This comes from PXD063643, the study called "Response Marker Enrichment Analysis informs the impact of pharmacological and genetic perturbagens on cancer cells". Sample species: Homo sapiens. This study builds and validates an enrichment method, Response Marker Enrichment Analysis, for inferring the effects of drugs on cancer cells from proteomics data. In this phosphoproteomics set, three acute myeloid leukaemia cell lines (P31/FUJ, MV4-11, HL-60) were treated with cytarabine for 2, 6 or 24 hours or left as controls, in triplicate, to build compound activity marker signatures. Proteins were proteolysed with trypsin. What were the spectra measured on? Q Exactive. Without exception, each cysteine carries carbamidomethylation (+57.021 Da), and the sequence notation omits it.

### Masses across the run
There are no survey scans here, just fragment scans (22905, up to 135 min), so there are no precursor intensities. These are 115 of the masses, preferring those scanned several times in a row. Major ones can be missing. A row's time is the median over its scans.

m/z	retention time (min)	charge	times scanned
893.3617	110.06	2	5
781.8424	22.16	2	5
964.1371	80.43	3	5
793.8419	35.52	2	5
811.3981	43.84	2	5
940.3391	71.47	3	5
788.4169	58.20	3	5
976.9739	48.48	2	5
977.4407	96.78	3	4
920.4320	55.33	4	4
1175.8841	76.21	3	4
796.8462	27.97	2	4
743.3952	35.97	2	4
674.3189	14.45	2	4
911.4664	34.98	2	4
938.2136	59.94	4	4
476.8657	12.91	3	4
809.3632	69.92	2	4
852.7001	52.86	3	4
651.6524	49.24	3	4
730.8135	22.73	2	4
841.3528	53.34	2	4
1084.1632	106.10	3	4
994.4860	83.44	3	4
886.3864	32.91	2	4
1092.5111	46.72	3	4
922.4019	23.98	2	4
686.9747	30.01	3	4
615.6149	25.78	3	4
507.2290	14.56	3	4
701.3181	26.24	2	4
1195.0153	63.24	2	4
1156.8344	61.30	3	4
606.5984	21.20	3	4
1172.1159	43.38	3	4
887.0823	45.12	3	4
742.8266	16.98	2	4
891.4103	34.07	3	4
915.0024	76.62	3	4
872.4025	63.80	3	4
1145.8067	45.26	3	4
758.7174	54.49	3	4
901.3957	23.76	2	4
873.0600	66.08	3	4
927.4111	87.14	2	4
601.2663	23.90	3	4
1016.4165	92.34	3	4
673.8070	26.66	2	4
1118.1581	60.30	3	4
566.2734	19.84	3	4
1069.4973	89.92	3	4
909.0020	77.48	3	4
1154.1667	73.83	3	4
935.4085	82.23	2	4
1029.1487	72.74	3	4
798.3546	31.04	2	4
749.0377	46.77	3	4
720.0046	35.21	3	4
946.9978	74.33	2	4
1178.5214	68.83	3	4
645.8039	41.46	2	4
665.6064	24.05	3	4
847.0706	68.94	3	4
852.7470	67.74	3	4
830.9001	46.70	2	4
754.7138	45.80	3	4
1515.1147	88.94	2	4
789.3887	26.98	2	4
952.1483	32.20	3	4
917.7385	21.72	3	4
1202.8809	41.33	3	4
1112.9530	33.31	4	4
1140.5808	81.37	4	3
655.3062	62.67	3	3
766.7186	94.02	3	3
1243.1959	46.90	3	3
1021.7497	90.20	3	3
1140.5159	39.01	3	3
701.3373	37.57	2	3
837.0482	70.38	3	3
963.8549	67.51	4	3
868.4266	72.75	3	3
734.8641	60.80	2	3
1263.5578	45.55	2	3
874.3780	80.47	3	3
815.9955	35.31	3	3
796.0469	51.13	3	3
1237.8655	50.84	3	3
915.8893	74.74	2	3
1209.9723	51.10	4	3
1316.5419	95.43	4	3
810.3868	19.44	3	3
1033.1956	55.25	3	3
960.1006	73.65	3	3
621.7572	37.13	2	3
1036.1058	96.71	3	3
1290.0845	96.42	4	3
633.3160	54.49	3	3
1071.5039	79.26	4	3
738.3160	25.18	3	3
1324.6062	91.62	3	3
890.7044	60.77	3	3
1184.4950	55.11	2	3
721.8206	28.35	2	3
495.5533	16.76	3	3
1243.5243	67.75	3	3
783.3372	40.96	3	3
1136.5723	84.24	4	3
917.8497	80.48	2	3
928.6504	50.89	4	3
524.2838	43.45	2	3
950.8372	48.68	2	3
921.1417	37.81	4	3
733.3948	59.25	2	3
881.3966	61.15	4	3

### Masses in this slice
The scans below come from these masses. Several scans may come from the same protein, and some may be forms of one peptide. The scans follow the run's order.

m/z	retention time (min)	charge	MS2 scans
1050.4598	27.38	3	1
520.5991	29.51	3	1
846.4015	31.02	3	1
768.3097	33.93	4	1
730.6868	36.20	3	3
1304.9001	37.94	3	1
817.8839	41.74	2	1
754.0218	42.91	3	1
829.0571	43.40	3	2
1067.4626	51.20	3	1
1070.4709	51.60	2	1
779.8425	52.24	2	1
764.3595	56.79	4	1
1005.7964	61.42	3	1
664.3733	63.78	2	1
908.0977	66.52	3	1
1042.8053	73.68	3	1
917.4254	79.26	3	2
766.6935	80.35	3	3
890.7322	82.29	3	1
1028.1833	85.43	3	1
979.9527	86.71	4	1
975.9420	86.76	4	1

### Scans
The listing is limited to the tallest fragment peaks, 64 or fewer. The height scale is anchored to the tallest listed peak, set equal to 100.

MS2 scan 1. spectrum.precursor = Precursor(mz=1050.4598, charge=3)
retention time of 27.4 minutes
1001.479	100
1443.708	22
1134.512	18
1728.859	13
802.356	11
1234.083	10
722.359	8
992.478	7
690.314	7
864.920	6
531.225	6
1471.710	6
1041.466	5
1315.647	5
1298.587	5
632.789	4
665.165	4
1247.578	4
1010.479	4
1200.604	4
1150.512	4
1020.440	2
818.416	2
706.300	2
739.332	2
Peak assignments: 690.314 is y6, 818.416 is y7 +K, 1134.512 is y11, 1247.578 is y12 +I, 1443.708 is y14 +PV, 722.359 is y14²⁺, 1728.859 is y17 +PST, 864.920 is y17²⁺, 1234.083 is y26²⁺, 665.165 is b6-H2O
Potential peptides:
* SHM[Oxidation]SGS[Phospho]PGPGGSNTAPSTPVIGGSDKPGMEEK - 35%
* SHM[Oxidation]S[Phospho]GSPGPGGSNTAPSTPVIGGSDKPGMEEK - 15%
* S[Phospho]HM[Oxidation]SGSPGPGGSNTAPSTPVIGGSDKPGMEEK - 10%
* anything else - 40%
The peaks do not settle the modification site.
Protein: Extended synaptotagmin-2 (ESYT2, A0FGR8), if the peptide is right

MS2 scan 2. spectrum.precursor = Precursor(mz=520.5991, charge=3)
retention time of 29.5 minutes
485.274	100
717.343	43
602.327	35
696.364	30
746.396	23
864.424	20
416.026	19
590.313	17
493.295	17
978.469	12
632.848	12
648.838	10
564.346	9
Peak assignments: 602.327 is y5, 864.424 is y7 +FD, 978.469 is y8 +N, 485.274 is b5, 696.364 is b7 +PN
Potential peptides:
* KGEGLPNFDNNNIK - 90%
Protein: DnaJ homolog subfamily B member 11 (DNAJB11, Q9UBS4)

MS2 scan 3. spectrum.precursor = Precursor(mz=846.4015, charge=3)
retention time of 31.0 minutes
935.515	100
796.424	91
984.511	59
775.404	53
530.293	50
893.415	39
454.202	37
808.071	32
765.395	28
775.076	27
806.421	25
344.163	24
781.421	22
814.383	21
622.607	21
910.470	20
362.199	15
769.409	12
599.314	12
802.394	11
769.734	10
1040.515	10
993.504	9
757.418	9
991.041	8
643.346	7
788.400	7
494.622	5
Peak assignments: 362.199 is y3 +SQK, 530.293 is y5 +PA, 893.415 is y8 +PVS[Phospho], 344.163 is b3 +QSQ, 765.395 is b13²⁺, 599.314 is y6-H3PO4, 910.470 is y9-H3PO4, 806.421 is y15-H3PO4²⁺, 984.511 is y18-H3PO4²⁺, 454.202 is b4-H2O, 814.383 is b14-NH3²⁺
Potential peptides:
* QSQQPMKPIS[Phospho]PVKDPVS[Phospho]PASQK - 90%
Protein: TP53-binding protein 1 (TP53BP1, Q12888)

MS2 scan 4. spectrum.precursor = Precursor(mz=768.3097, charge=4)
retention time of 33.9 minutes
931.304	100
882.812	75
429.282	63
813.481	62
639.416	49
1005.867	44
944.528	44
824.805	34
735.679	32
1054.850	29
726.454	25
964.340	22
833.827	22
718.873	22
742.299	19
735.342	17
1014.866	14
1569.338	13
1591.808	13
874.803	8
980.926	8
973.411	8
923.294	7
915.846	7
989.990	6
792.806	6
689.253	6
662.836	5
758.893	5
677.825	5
Peak assignments: 429.282 is y4, 639.416 is y6 +PL, 726.454 is y7 +S, 813.481 is y8 +S, 944.528 is y9 +M, 973.411 is b9-H3PO4, 882.812 is b15-H3PO4²⁺, 923.294 is b15-NH3²⁺, 964.340 is b16-H3PO4²⁺, 1014.866 is b17-H3PO4²⁺, 1054.850 is b17-H2O²⁺
Potential peptides:
* GRLDSS[Phospho]EMDHS[Phospho]ENEDYTMSSPLPGKK - 45%
* GRLDS[Phospho]SEMDHS[Phospho]ENEDYTMSSPLPGKK - 35%
* GRLDS[Phospho]S[Phospho]EMDHSENEDYTMSSPLPGKK - 10%
The peaks do not settle the modification site.
Protein: Sister chromatid cohesion protein PDS5 homolog B (PDS5B, Q9NTI5)

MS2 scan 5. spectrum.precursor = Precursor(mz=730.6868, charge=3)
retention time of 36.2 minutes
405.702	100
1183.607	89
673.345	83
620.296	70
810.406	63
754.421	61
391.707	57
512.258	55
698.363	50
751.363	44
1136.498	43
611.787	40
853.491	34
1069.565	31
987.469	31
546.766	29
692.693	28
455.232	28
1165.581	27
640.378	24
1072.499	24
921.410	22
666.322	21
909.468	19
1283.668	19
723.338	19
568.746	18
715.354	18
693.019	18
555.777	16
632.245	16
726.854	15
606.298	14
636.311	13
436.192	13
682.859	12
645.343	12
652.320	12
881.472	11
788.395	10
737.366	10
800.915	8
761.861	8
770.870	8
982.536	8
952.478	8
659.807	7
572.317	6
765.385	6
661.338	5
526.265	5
Peak assignments: 526.265 is b5, 673.345 is b6 +F, 810.406 is b7 +H, 405.702 is b7²⁺, 909.468 is b8 +V, 455.232 is b8²⁺, 512.258 is b9²⁺ +N, 555.777 is b10²⁺ +S, 620.296 is b11²⁺ +E, 726.854 is b13²⁺ +VN, 640.378 is y6-H3PO4, 754.421 is y7-H3PO4, 853.491 is y8-H3PO4, 982.536 is y9-H3PO4, 1069.565 is y10-H3PO4, 1183.607 is y11-H3PO4, 546.766 is b10-H2O²⁺, 611.787 is b11-NH3²⁺, 761.861 is b14-NH3²⁺, 645.343 is a6, 881.472 is a8
Potential peptides:
* RPGQSFHVNSEVNSVLS[Phospho]PR - 80%
* RPGQSFHVNSEVNS[Phospho]VLSPR - 20%
The peaks do not settle the modification site.
Protein: Pumilio homolog 1 (PUM1, Q14671)

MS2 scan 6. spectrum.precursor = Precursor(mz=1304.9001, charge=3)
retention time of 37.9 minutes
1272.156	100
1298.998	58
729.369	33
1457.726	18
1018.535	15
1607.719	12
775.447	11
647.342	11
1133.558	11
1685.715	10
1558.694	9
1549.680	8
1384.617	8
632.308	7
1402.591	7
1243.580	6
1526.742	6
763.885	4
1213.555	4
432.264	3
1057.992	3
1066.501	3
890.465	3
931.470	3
Peak assignments: 432.264 is y4, 647.342 is y6 +SQ, 775.447 is y7 +K, 890.465 is y8 +D, 1018.535 is y9 +Q, 1133.558 is y10 +D, 1457.726 is y13 +PVQ, 729.369 is y13²⁺, 1243.580 is y11-H2O, 1526.742 is y14-H3PO4, 1607.719 is y14-NH3, 763.885 is y14-H3PO4²⁺
Potential peptides:
* EGETQGVAFEHESPADFQNSQS[Phospho]PVQDQDKSQLSGR - 55%
* anything else - 45%
Protein: RNA-binding protein 6 (RBM6, P78332), if the peptide is right

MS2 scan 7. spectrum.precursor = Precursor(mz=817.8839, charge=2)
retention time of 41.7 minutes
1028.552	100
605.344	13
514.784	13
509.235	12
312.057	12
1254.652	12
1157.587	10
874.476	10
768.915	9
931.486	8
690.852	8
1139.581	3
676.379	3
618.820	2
Peak assignments: 605.344 is y5, 676.379 is y6 +A, 874.476 is y8 +PT, 931.486 is y9 +G, 1028.552 is y10 +P, 514.784 is y10²⁺, 1157.587 is y11 +E, 1254.652 is y12 +P, 1139.581 is y11-H2O, 618.820 is y12-H2O²⁺, 690.852 is y14-H3PO4²⁺, 509.235 is b6-H3PO4
Potential peptides:
* GVGS[Phospho]PEPGPTAPYLGR - 99%
Protein: Palmitoyltransferase ZDHHC5 (ZDHHC5, Q9C0B5)

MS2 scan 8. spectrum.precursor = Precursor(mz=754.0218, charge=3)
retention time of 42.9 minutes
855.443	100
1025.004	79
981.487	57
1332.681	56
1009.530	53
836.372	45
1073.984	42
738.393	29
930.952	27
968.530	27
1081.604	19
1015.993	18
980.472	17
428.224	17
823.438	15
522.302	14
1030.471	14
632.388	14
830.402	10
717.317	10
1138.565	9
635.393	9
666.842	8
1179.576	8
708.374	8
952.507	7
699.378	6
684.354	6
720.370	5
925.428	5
Peak assignments: 522.302 is y4, 635.393 is y5 +L, 952.507 is y8 +DTT, 1009.530 is y9 +G, 1138.565 is y10 +E, 1332.681 is y12 +PP, 666.842 is y12²⁺, 1030.471 is y18²⁺, 1073.984 is y19²⁺ +S, 930.952 is y17-H3PO4²⁺, 981.487 is y18-H3PO4²⁺, 1025.004 is y19-H3PO4²⁺, 830.402 is b8-H3PO4
Potential peptides:
* ISTSESRS[Phospho]PPEGDTTLFLSR - 50%
* ISTSES[Phospho]RSPPEGDTTLFLSR - 20%
* ISTS[Phospho]ESRSPPEGDTTLFLSR - 15%
The peaks do not settle the modification site.
Protein: Death-inducer obliterator 1 (DIDO1, Q9BTC0)

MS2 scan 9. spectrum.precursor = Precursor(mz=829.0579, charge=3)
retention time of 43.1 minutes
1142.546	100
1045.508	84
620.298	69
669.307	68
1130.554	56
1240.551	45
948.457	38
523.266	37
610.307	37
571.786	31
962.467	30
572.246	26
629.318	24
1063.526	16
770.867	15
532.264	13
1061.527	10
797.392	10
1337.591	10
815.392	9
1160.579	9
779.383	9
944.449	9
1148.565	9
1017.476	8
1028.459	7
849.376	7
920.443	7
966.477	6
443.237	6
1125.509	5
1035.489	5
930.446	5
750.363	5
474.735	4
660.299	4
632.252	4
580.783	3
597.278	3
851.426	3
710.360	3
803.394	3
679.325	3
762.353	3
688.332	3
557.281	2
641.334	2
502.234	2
Peak assignments: 610.307 is y5, 572.246 is y10²⁺, 1240.551 is y11 +P, 1337.591 is y12 +P, 669.307 is y12²⁺, 762.353 is y14²⁺ +VS, 443.237 is b4, 641.334 is b6 +PT, 815.392 is b8 +SS, 962.467 is b9 +F, 1061.527 is b10 +V, 1148.565 is b11 +S, 679.325 is y6-H3PO4, 750.363 is y7-H3PO4, 851.426 is y8-H3PO4, 948.457 is y9-H3PO4, 474.735 is y9-H3PO4²⁺, 1045.508 is y10-H3PO4, 523.266 is y10-H3PO4²⁺, 571.786 is y11-H3PO4²⁺, 660.299 is y12-H2O²⁺, 710.360 is b7-H2O, 797.392 is b8-H2O, 944.449 is b9-H2O, 1130.554 is b11-H2O
Potential peptides:
* IPMTPTSSFVSPPPPTAS[Phospho]PHSNR - 95%
Protein: Interferon regulatory factor 2-binding protein 2 (IRF2BP2, Q7Z5L9)

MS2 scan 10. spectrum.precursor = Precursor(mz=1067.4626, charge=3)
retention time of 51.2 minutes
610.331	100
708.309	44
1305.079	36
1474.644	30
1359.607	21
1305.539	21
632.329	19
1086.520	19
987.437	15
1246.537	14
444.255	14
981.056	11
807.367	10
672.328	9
Peak assignments: 444.255 is y4, 708.309 is y6 +PS[Phospho], 807.367 is y7 +V, 672.328 is b6, 987.437 is b9 +AED, 1086.520 is b10 +V, 1246.537 is b11 +C, 1359.607 is b12 +I, 1474.644 is b13 +D, 610.331 is y6-H3PO4, 1305.539 is y24-H2O²⁺
Potential peptides:
* GREETVAEDVCIDLTCDSGSQAVPS[Phospho]PATR - 90%
Protein: TP53-binding protein 1 (TP53BP1, Q12888)

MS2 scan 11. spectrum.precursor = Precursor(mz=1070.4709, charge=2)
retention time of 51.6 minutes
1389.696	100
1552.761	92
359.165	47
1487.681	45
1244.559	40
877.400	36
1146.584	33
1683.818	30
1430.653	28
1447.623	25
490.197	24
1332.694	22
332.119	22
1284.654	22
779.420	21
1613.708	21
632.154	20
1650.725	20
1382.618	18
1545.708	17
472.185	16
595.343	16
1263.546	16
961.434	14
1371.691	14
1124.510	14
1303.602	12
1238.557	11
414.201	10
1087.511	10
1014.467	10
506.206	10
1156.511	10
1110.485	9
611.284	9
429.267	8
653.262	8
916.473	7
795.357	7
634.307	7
Peak assignments: 429.267 is y4, 877.400 is y8, 1014.467 is y9 +H, 1244.559 is y11 +TE, 1430.653 is y13 +SV, 1487.681 is y14 +G, 1650.725 is y15 +Y, 490.197 is b5, 653.262 is b6 +Y, 1263.546 is b12, 1447.623 is b14 +PS, 595.343 is y6-H3PO4, 779.420 is y8-H3PO4, 916.473 is y9-H3PO4, 1146.584 is y11-H3PO4, 1332.694 is y13-H3PO4, 1389.696 is y14-H3PO4, 1552.761 is y15-H3PO4, 1683.818 is y16-H3PO4, 472.185 is b5-H2O, 1613.708 is b16-H3PO4
Potential peptides:
* SAAEMYGSVTEHPSPS[Phospho]PLLS - 75%
* SAAEMYGSVTEHPSPSPLLS[Phospho] - 10%
The peaks do not settle the modification site.
Protein: Heterogeneous nuclear ribonucleoproteins C1/C2 (HNRNPC, P07910)

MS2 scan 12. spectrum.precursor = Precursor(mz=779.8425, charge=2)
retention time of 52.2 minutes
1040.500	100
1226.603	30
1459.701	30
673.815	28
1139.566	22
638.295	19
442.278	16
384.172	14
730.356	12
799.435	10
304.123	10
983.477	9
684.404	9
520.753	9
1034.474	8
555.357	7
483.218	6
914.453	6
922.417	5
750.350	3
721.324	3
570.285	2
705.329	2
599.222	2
Peak assignments: 442.278 is y4, 555.357 is y5 +L, 684.404 is y6 +E, 799.435 is y7 +D, 914.453 is y8 +D, 983.477 is y9-H3PO4, 1040.500 is y10-H3PO4, 520.753 is y10-H3PO4²⁺, 1139.566 is y11-H3PO4, 570.285 is y11-H3PO4²⁺, 1226.603 is y12-H3PO4, 304.123 is b3-H2O
Potential peptides:
* SFSVGS[Phospho]DDELGPIR - 98%
Protein: Rho GTPase-activating protein 35 (ARHGAP35, Q9NRY4)

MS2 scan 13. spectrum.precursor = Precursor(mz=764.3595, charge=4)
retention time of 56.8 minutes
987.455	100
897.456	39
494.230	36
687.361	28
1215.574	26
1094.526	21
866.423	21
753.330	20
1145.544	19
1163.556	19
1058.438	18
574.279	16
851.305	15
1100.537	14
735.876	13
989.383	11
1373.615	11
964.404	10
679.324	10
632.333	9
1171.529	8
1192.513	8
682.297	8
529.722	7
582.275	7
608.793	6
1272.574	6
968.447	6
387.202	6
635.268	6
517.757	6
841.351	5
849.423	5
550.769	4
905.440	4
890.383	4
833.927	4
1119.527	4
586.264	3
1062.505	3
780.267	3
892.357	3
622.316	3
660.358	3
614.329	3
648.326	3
Peak assignments: 635.268 is y5, 892.357 is y7 +EQ, 574.279 is b5, 687.361 is b6 +I, 1062.505 is b9 +PDY, 1163.556 is b10 +T, 582.275 is b10²⁺, 679.324 is b12²⁺ +PP, 735.876 is b13²⁺ +L, 1058.438 is y9-H3PO4, 529.722 is y9-H3PO4²⁺, 1171.529 is y10-H3PO4, 586.264 is y10-H3PO4²⁺, 1272.574 is y11-H3PO4, 1373.615 is y12-H3PO4, 897.456 is y16-H3PO4²⁺, 1145.544 is b10-H2O, 833.927 is b15-H2O²⁺
Potential peptides:
* AHLDHIPDYTPPLLTTIS[Phospho]PEQESDER - 90%
Protein: CLK4-associating serine/arginine rich protein (CLASRP, Q8N2M8)

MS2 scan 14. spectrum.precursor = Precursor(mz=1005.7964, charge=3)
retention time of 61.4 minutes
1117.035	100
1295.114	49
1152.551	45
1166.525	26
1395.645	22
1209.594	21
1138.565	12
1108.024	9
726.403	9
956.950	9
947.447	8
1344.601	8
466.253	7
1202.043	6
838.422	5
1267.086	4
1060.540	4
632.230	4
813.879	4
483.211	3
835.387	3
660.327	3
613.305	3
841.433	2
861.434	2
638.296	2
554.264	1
Peak assignments: 466.253 is y4, 726.403 is y6 +LF, 841.433 is y7 +D, 1138.565 is y10 +PAE, 1395.645 is y12 +PC, 1202.043 is b23²⁺, 1117.035 is y20-H3PO4²⁺, 1152.551 is y21-H3PO4²⁺, 1295.114 is y24-H3PO4²⁺
Potential peptides:
* GSALGDLAPSRPPSFS[Phospho]PCPAEDLFPGHR - 65%
* GSALGDLAPS[Phospho]RPPSFSPCPAEDLFPGHR - 15%
* GSALGDLAPSRPPS[Phospho]FSPCPAEDLFPGHR - 10%
The peaks do not settle the modification site.
Protein: Leucine-rich repeat and calponin homology domain-containing protein 4 (LRCH4, O75427)

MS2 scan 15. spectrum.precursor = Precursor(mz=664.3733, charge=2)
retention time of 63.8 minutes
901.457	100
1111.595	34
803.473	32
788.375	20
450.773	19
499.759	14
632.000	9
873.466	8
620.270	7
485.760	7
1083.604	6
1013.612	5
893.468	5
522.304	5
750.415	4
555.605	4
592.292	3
Peak assignments: 788.375 is b7, 901.457 is b8 +L, 499.759 is b9²⁺ +P, 1111.595 is b10 +I, 522.304 is b5-H3PO4, 803.473 is b8-H3PO4, 450.773 is b9-H3PO4²⁺, 1013.612 is b10-H3PO4, 873.466 is a8, 1083.604 is a10
Potential peptides:
* KQS[Phospho]PVPALPIVV - 90%
Protein: E3 ubiquitin-protein ligase HERC2 (HERC2, O95714)

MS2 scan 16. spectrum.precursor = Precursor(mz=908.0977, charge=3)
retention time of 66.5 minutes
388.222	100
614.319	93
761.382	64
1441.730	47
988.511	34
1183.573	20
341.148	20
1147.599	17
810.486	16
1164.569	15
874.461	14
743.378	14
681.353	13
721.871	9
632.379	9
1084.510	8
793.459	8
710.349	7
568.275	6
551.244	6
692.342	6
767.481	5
Peak assignments: 388.222 is y4, 614.319 is y6 +PE, 761.382 is y7 +F, 874.461 is y8 +L, 988.511 is y9 +N, 1441.730 is y13, 743.378 is b8, 1084.510 is b13-H3PO4, 1183.573 is b14-H3PO4, 341.148 is internal PEN, 568.275 is internal PENLN, 681.353 is internal PENLNL
Potential peptides:
* VVGSMPTAGSAGS[Phospho]VPENLNLFPEPGSK - 40%
* VVGSMPTAGS[Phospho]AGSVPENLNLFPEPGSK - 35%
* VVGS[Phospho]MPTAGSAGSVPENLNLFPEPGSK - 10%
* VVGSMPT[Phospho]AGSAGSVPENLNLFPEPGSK - 5%
The peaks do not settle the modification site.
Protein: Stromal membrane-associated protein 2 (SMAP2, Q8WU79)

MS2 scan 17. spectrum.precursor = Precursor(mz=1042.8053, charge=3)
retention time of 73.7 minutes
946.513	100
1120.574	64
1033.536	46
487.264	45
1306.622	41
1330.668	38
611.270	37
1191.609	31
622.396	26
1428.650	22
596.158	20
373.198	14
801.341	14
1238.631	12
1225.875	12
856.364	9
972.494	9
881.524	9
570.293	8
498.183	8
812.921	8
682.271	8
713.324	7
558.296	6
Peak assignments: 946.513 is y9, 1033.536 is y10 +S, 1120.574 is y11 +S, 1191.609 is y12 +A, 1306.622 is y13 +D, 1330.668 is y27²⁺, 596.158 is b5, 498.183 is b5-H3PO4, 611.270 is b6-H3PO4
Potential peptides:
* SDS[Phospho]PEIPFQAAAGPSDGLDASSPGNSFVGLR - 75%
* S[Phospho]DSPEIPFQAAAGPSDGLDASSPGNSFVGLR - 10%
The peaks do not settle the modification site.
Protein: TP53-binding protein 1 (TP53BP1, Q12888)

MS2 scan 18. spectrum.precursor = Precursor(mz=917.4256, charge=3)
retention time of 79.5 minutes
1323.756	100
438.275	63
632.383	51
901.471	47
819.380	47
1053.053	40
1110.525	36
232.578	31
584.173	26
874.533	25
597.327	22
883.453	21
Peak assignments: 901.471 is y8, 883.453 is y16²⁺, 1110.525 is y20²⁺
Potential peptides:
* SESGGLGVS[Phospho]MVEYVLSSSPADKLDSR - 25%
* S[Phospho]ESGGLGVSMVEYVLSSSPADKLDSR - 15%
* SESGGLGVSMVEYVLSSS[Phospho]PADKLDSR - 10%
* anything else - 50%
The peaks do not settle the modification site.
Protein: Pumilio homolog 2 (PUM2, Q8TB72), if the peptide is right

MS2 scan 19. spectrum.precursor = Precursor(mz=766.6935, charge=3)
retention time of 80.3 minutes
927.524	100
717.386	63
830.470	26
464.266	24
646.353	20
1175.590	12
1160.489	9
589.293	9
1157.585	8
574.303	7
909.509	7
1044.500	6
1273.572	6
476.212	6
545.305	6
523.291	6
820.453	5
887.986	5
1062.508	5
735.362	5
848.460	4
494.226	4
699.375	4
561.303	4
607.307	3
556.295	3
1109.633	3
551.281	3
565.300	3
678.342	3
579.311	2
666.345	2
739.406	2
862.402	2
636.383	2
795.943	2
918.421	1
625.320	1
Peak assignments: 545.305 is y4, 646.353 is y5 +T, 717.386 is y6 +A, 830.470 is y7 +I, 927.524 is y8 +P, 464.266 is y8²⁺, 625.320 is b6, 699.375 is y6-H2O, 909.509 is y8-H2O, 1109.633 is y10-H3PO4, 494.226 is b5-H2O, 607.307 is b6-H2O, 678.342 is b7-H2O, 1160.489 is b11-H3PO4, 1273.572 is b12-H3PO4
Potential peptides:
* EPTPSIAS[Phospho]DIS[Phospho]LPIATQELR - 45%
* EPT[Phospho]PSIASDIS[Phospho]LPIATQELR - 25%
* EPT[Phospho]PSIAS[Phospho]DISLPIATQELR - 10%
* EPTPS[Phospho]IASDIS[Phospho]LPIATQELR - 5%
* anything else - 15%
The peaks do not settle the modification site.
Protein: Extended synaptotagmin-2 (ESYT2, A0FGR8)

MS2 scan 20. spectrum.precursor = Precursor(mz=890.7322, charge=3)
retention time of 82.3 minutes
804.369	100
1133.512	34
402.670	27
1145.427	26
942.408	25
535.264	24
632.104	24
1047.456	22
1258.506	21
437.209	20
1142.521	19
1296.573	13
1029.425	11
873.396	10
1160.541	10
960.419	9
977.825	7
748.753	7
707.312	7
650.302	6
Peak assignments: 535.264 is y4, 707.312 is y6 +GD, 804.369 is y7 +P, 1145.427 is y10 +SSS[Phospho], 1258.506 is y11 +L, 873.396 is y8-H3PO4, 960.419 is y9-H3PO4, 1047.456 is y10-H3PO4, 1160.541 is y11-H3PO4
Potential peptides:
* SESGGLGVSM[Oxidation]VEYVLSSS[Phospho]PGDSCLR isolated at M+1 - 80%
* SESGGLGVSM[Oxidation]VEYVLSS[Phospho]SPGDSCLR isolated at M+1 - 5%
The peaks do not settle the modification site.
Protein: Pumilio homolog 1 (PUM1, Q14671)

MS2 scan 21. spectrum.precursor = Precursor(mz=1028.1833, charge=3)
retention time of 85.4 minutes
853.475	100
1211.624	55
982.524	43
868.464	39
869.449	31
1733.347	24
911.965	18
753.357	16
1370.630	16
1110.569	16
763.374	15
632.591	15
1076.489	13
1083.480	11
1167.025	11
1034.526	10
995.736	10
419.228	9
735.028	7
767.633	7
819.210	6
Peak assignments: 853.475 is y7, 982.524 is y8 +E, 1110.569 is y9 +Q, 1211.624 is y10 +T, 419.228 is b4
Potential peptides:
* ATFVVGNSSLLDTSS[Phospho]VLVTQEPEIELPR isolated at M+1 - 15%
* ATFVVGNSS[Phospho]LLDTSSVLVTQEPEIELPR isolated at M+1 - 15%
* ATFVVGNS[Phospho]SLLDTSSVLVTQEPEIELPR isolated at M+1 - 15%
* ATFVVGNSSLLDTS[Phospho]SVLVTQEPEIELPR isolated at M+1 - 10%
* anything else - 45%
The peaks do not settle the modification site.
Protein: 3-hydroxy-3-methylglutaryl-coenzyme A reductase (HMGCR, P04035), if the peptide is right

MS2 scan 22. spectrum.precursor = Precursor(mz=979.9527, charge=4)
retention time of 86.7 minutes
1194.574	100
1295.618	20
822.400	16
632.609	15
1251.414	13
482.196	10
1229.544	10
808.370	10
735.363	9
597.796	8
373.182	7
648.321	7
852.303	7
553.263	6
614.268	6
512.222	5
Peak assignments: 648.321 is y6, 735.363 is y7 +S, 822.400 is y8 +S, 1194.574 is y11 +PFQ, 597.796 is y11²⁺, 1295.618 is y12 +T, 512.222 is b4, 808.370 is b8-H3PO4
Potential peptides:
* GQYYGGS[Phospho]LPNVNQIGSGTM[Oxidation]DLPFQTPFQSSGLDTSR isolated at M+1 - 20%
* GQYYGGSLPNVNQIGS[Phospho]GTM[Oxidation]DLPFQTPFQSSGLDTSR isolated at M+1 - 15%
* GQYYGGSLPNVNQIGSGT[Phospho]M[Oxidation]DLPFQTPFQSSGLDTSR isolated at M+1 - 10%
* anything else - 55%
The peaks do not settle the modification site.
Protein: CREB-regulated transcription coactivator 1 (CRTC1, Q6UUV9), if the peptide is right

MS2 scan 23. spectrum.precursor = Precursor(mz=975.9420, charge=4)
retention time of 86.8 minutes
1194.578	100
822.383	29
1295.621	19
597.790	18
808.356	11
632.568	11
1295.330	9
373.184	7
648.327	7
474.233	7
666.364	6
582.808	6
Peak assignments: 648.327 is y6, 822.383 is y8 +SS, 1194.578 is y11 +PFQ, 597.790 is y11²⁺, 1295.621 is y12 +T, 808.356 is b8-H3PO4, 373.184 is internal PFQ, 474.233 is internal PFQT
Potential peptides:
* GQYYGGS[Phospho]LPNVNQIGSGTMDLPFQTPFQSSGLDTSR isolated at M+1 - 20%
* GQYYGGSLPNVNQIGS[Phospho]GTMDLPFQTPFQSSGLDTSR isolated at M+1 - 15%
* GQYYGGSLPNVNQIGSGT[Phospho]MDLPFQTPFQSSGLDTSR isolated at M+1 - 5%
* anything else - 60%
The peaks do not settle the modification site.
Protein: CREB-regulated transcription coactivator 1 (CRTC1, Q6UUV9), if the peptide is right

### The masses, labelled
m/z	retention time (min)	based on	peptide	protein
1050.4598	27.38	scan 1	SHM[Oxidation]SGS[Phospho]PGPGGSNTAPSTPVIGGSDKPGMEEK (only a guess)	ESYT2, if the peptide is right
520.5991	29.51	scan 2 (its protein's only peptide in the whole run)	KGEGLPNFDNNNIK	DNAJB11 (rests on one peptide)
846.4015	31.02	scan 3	QSQQPMKPIS[Phospho]PVKDPVS[Phospho]PASQK	TP53BP1
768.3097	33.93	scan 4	GRLDSS[Phospho]EMDHS[Phospho]ENEDYTMSSPLPGKK (site uncertain)	PDS5B
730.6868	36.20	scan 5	RPGQSFHVNSEVNSVLS[Phospho]PR (site uncertain)	PUM1
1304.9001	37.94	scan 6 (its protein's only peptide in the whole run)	EGETQGVAFEHESPADFQNSQS[Phospho]PVQDQDKSQLSGR (uncertain)	RBM6, if the peptide is right (rests on one peptide)
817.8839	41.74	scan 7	GVGS[Phospho]PEPGPTAPYLGR	ZDHHC5
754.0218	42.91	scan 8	ISTSESRS[Phospho]PPEGDTTLFLSR (site uncertain)	DIDO1
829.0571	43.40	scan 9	IPMTPTSSFVSPPPPTAS[Phospho]PHSNR	IRF2BP2
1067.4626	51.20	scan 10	GREETVAEDVCIDLTCDSGSQAVPS[Phospho]PATR	TP53BP1
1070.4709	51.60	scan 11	SAAEMYGSVTEHPSPS[Phospho]PLLS (site uncertain)	HNRNPC
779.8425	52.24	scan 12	SFSVGS[Phospho]DDELGPIR	ARHGAP35
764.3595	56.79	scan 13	AHLDHIPDYTPPLLTTIS[Phospho]PEQESDER	CLASRP
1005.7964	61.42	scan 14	GSALGDLAPSRPPSFS[Phospho]PCPAEDLFPGHR (site uncertain)	LRCH4
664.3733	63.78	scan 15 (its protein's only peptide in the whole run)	KQS[Phospho]PVPALPIVV	HERC2 (rests on one peptide)
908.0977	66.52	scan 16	VVGSMPTAGSAGS[Phospho]VPENLNLFPEPGSK (site uncertain)	SMAP2
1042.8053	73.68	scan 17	SDS[Phospho]PEIPFQAAAGPSDGLDASSPGNSFVGLR (site uncertain)	TP53BP1
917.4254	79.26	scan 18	SESGGLGVS[Phospho]MVEYVLSSSPADKLDSR (only a guess)	PUM2, if the peptide is right
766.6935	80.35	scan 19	EPTPSIAS[Phospho]DIS[Phospho]LPIATQELR (site uncertain)	ESYT2
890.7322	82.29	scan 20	SESGGLGVSM[Oxidation]VEYVLSSS[Phospho]PGDSCLR isolated at M+1 (site uncertain)	PUM1
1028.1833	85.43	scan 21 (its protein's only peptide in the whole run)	ATFVVGNSSLLDTSS[Phospho]VLVTQEPEIELPR isolated at M+1 (only a guess)	HMGCR, if the peptide is right (rests on one peptide)
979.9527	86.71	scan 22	GQYYGGS[Phospho]LPNVNQIGSGTM[Oxidation]DLPFQTPFQSSGLDTSR isolated at M+1 (only a guess)	CRTC1, if the peptide is right
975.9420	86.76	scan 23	GQYYGGS[Phospho]LPNVNQIGSGTMDLPFQTPFQSSGLDTSR isolated at M+1 (only a guess)	CRTC1, if the peptide is right

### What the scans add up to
- Scans 3, 10 and 17: 3 peptides of TP53-binding protein 1 (TP53BP1, Q12888). These scans cover residues 606-634, 1085-1106 and 1460-1490 of its 1972 residues.
- Scans 5 and 20: 2 peptides of Pumilio homolog 1 (PUM1, Q14671). These scans cover residues 193-236 of its 1186 residues.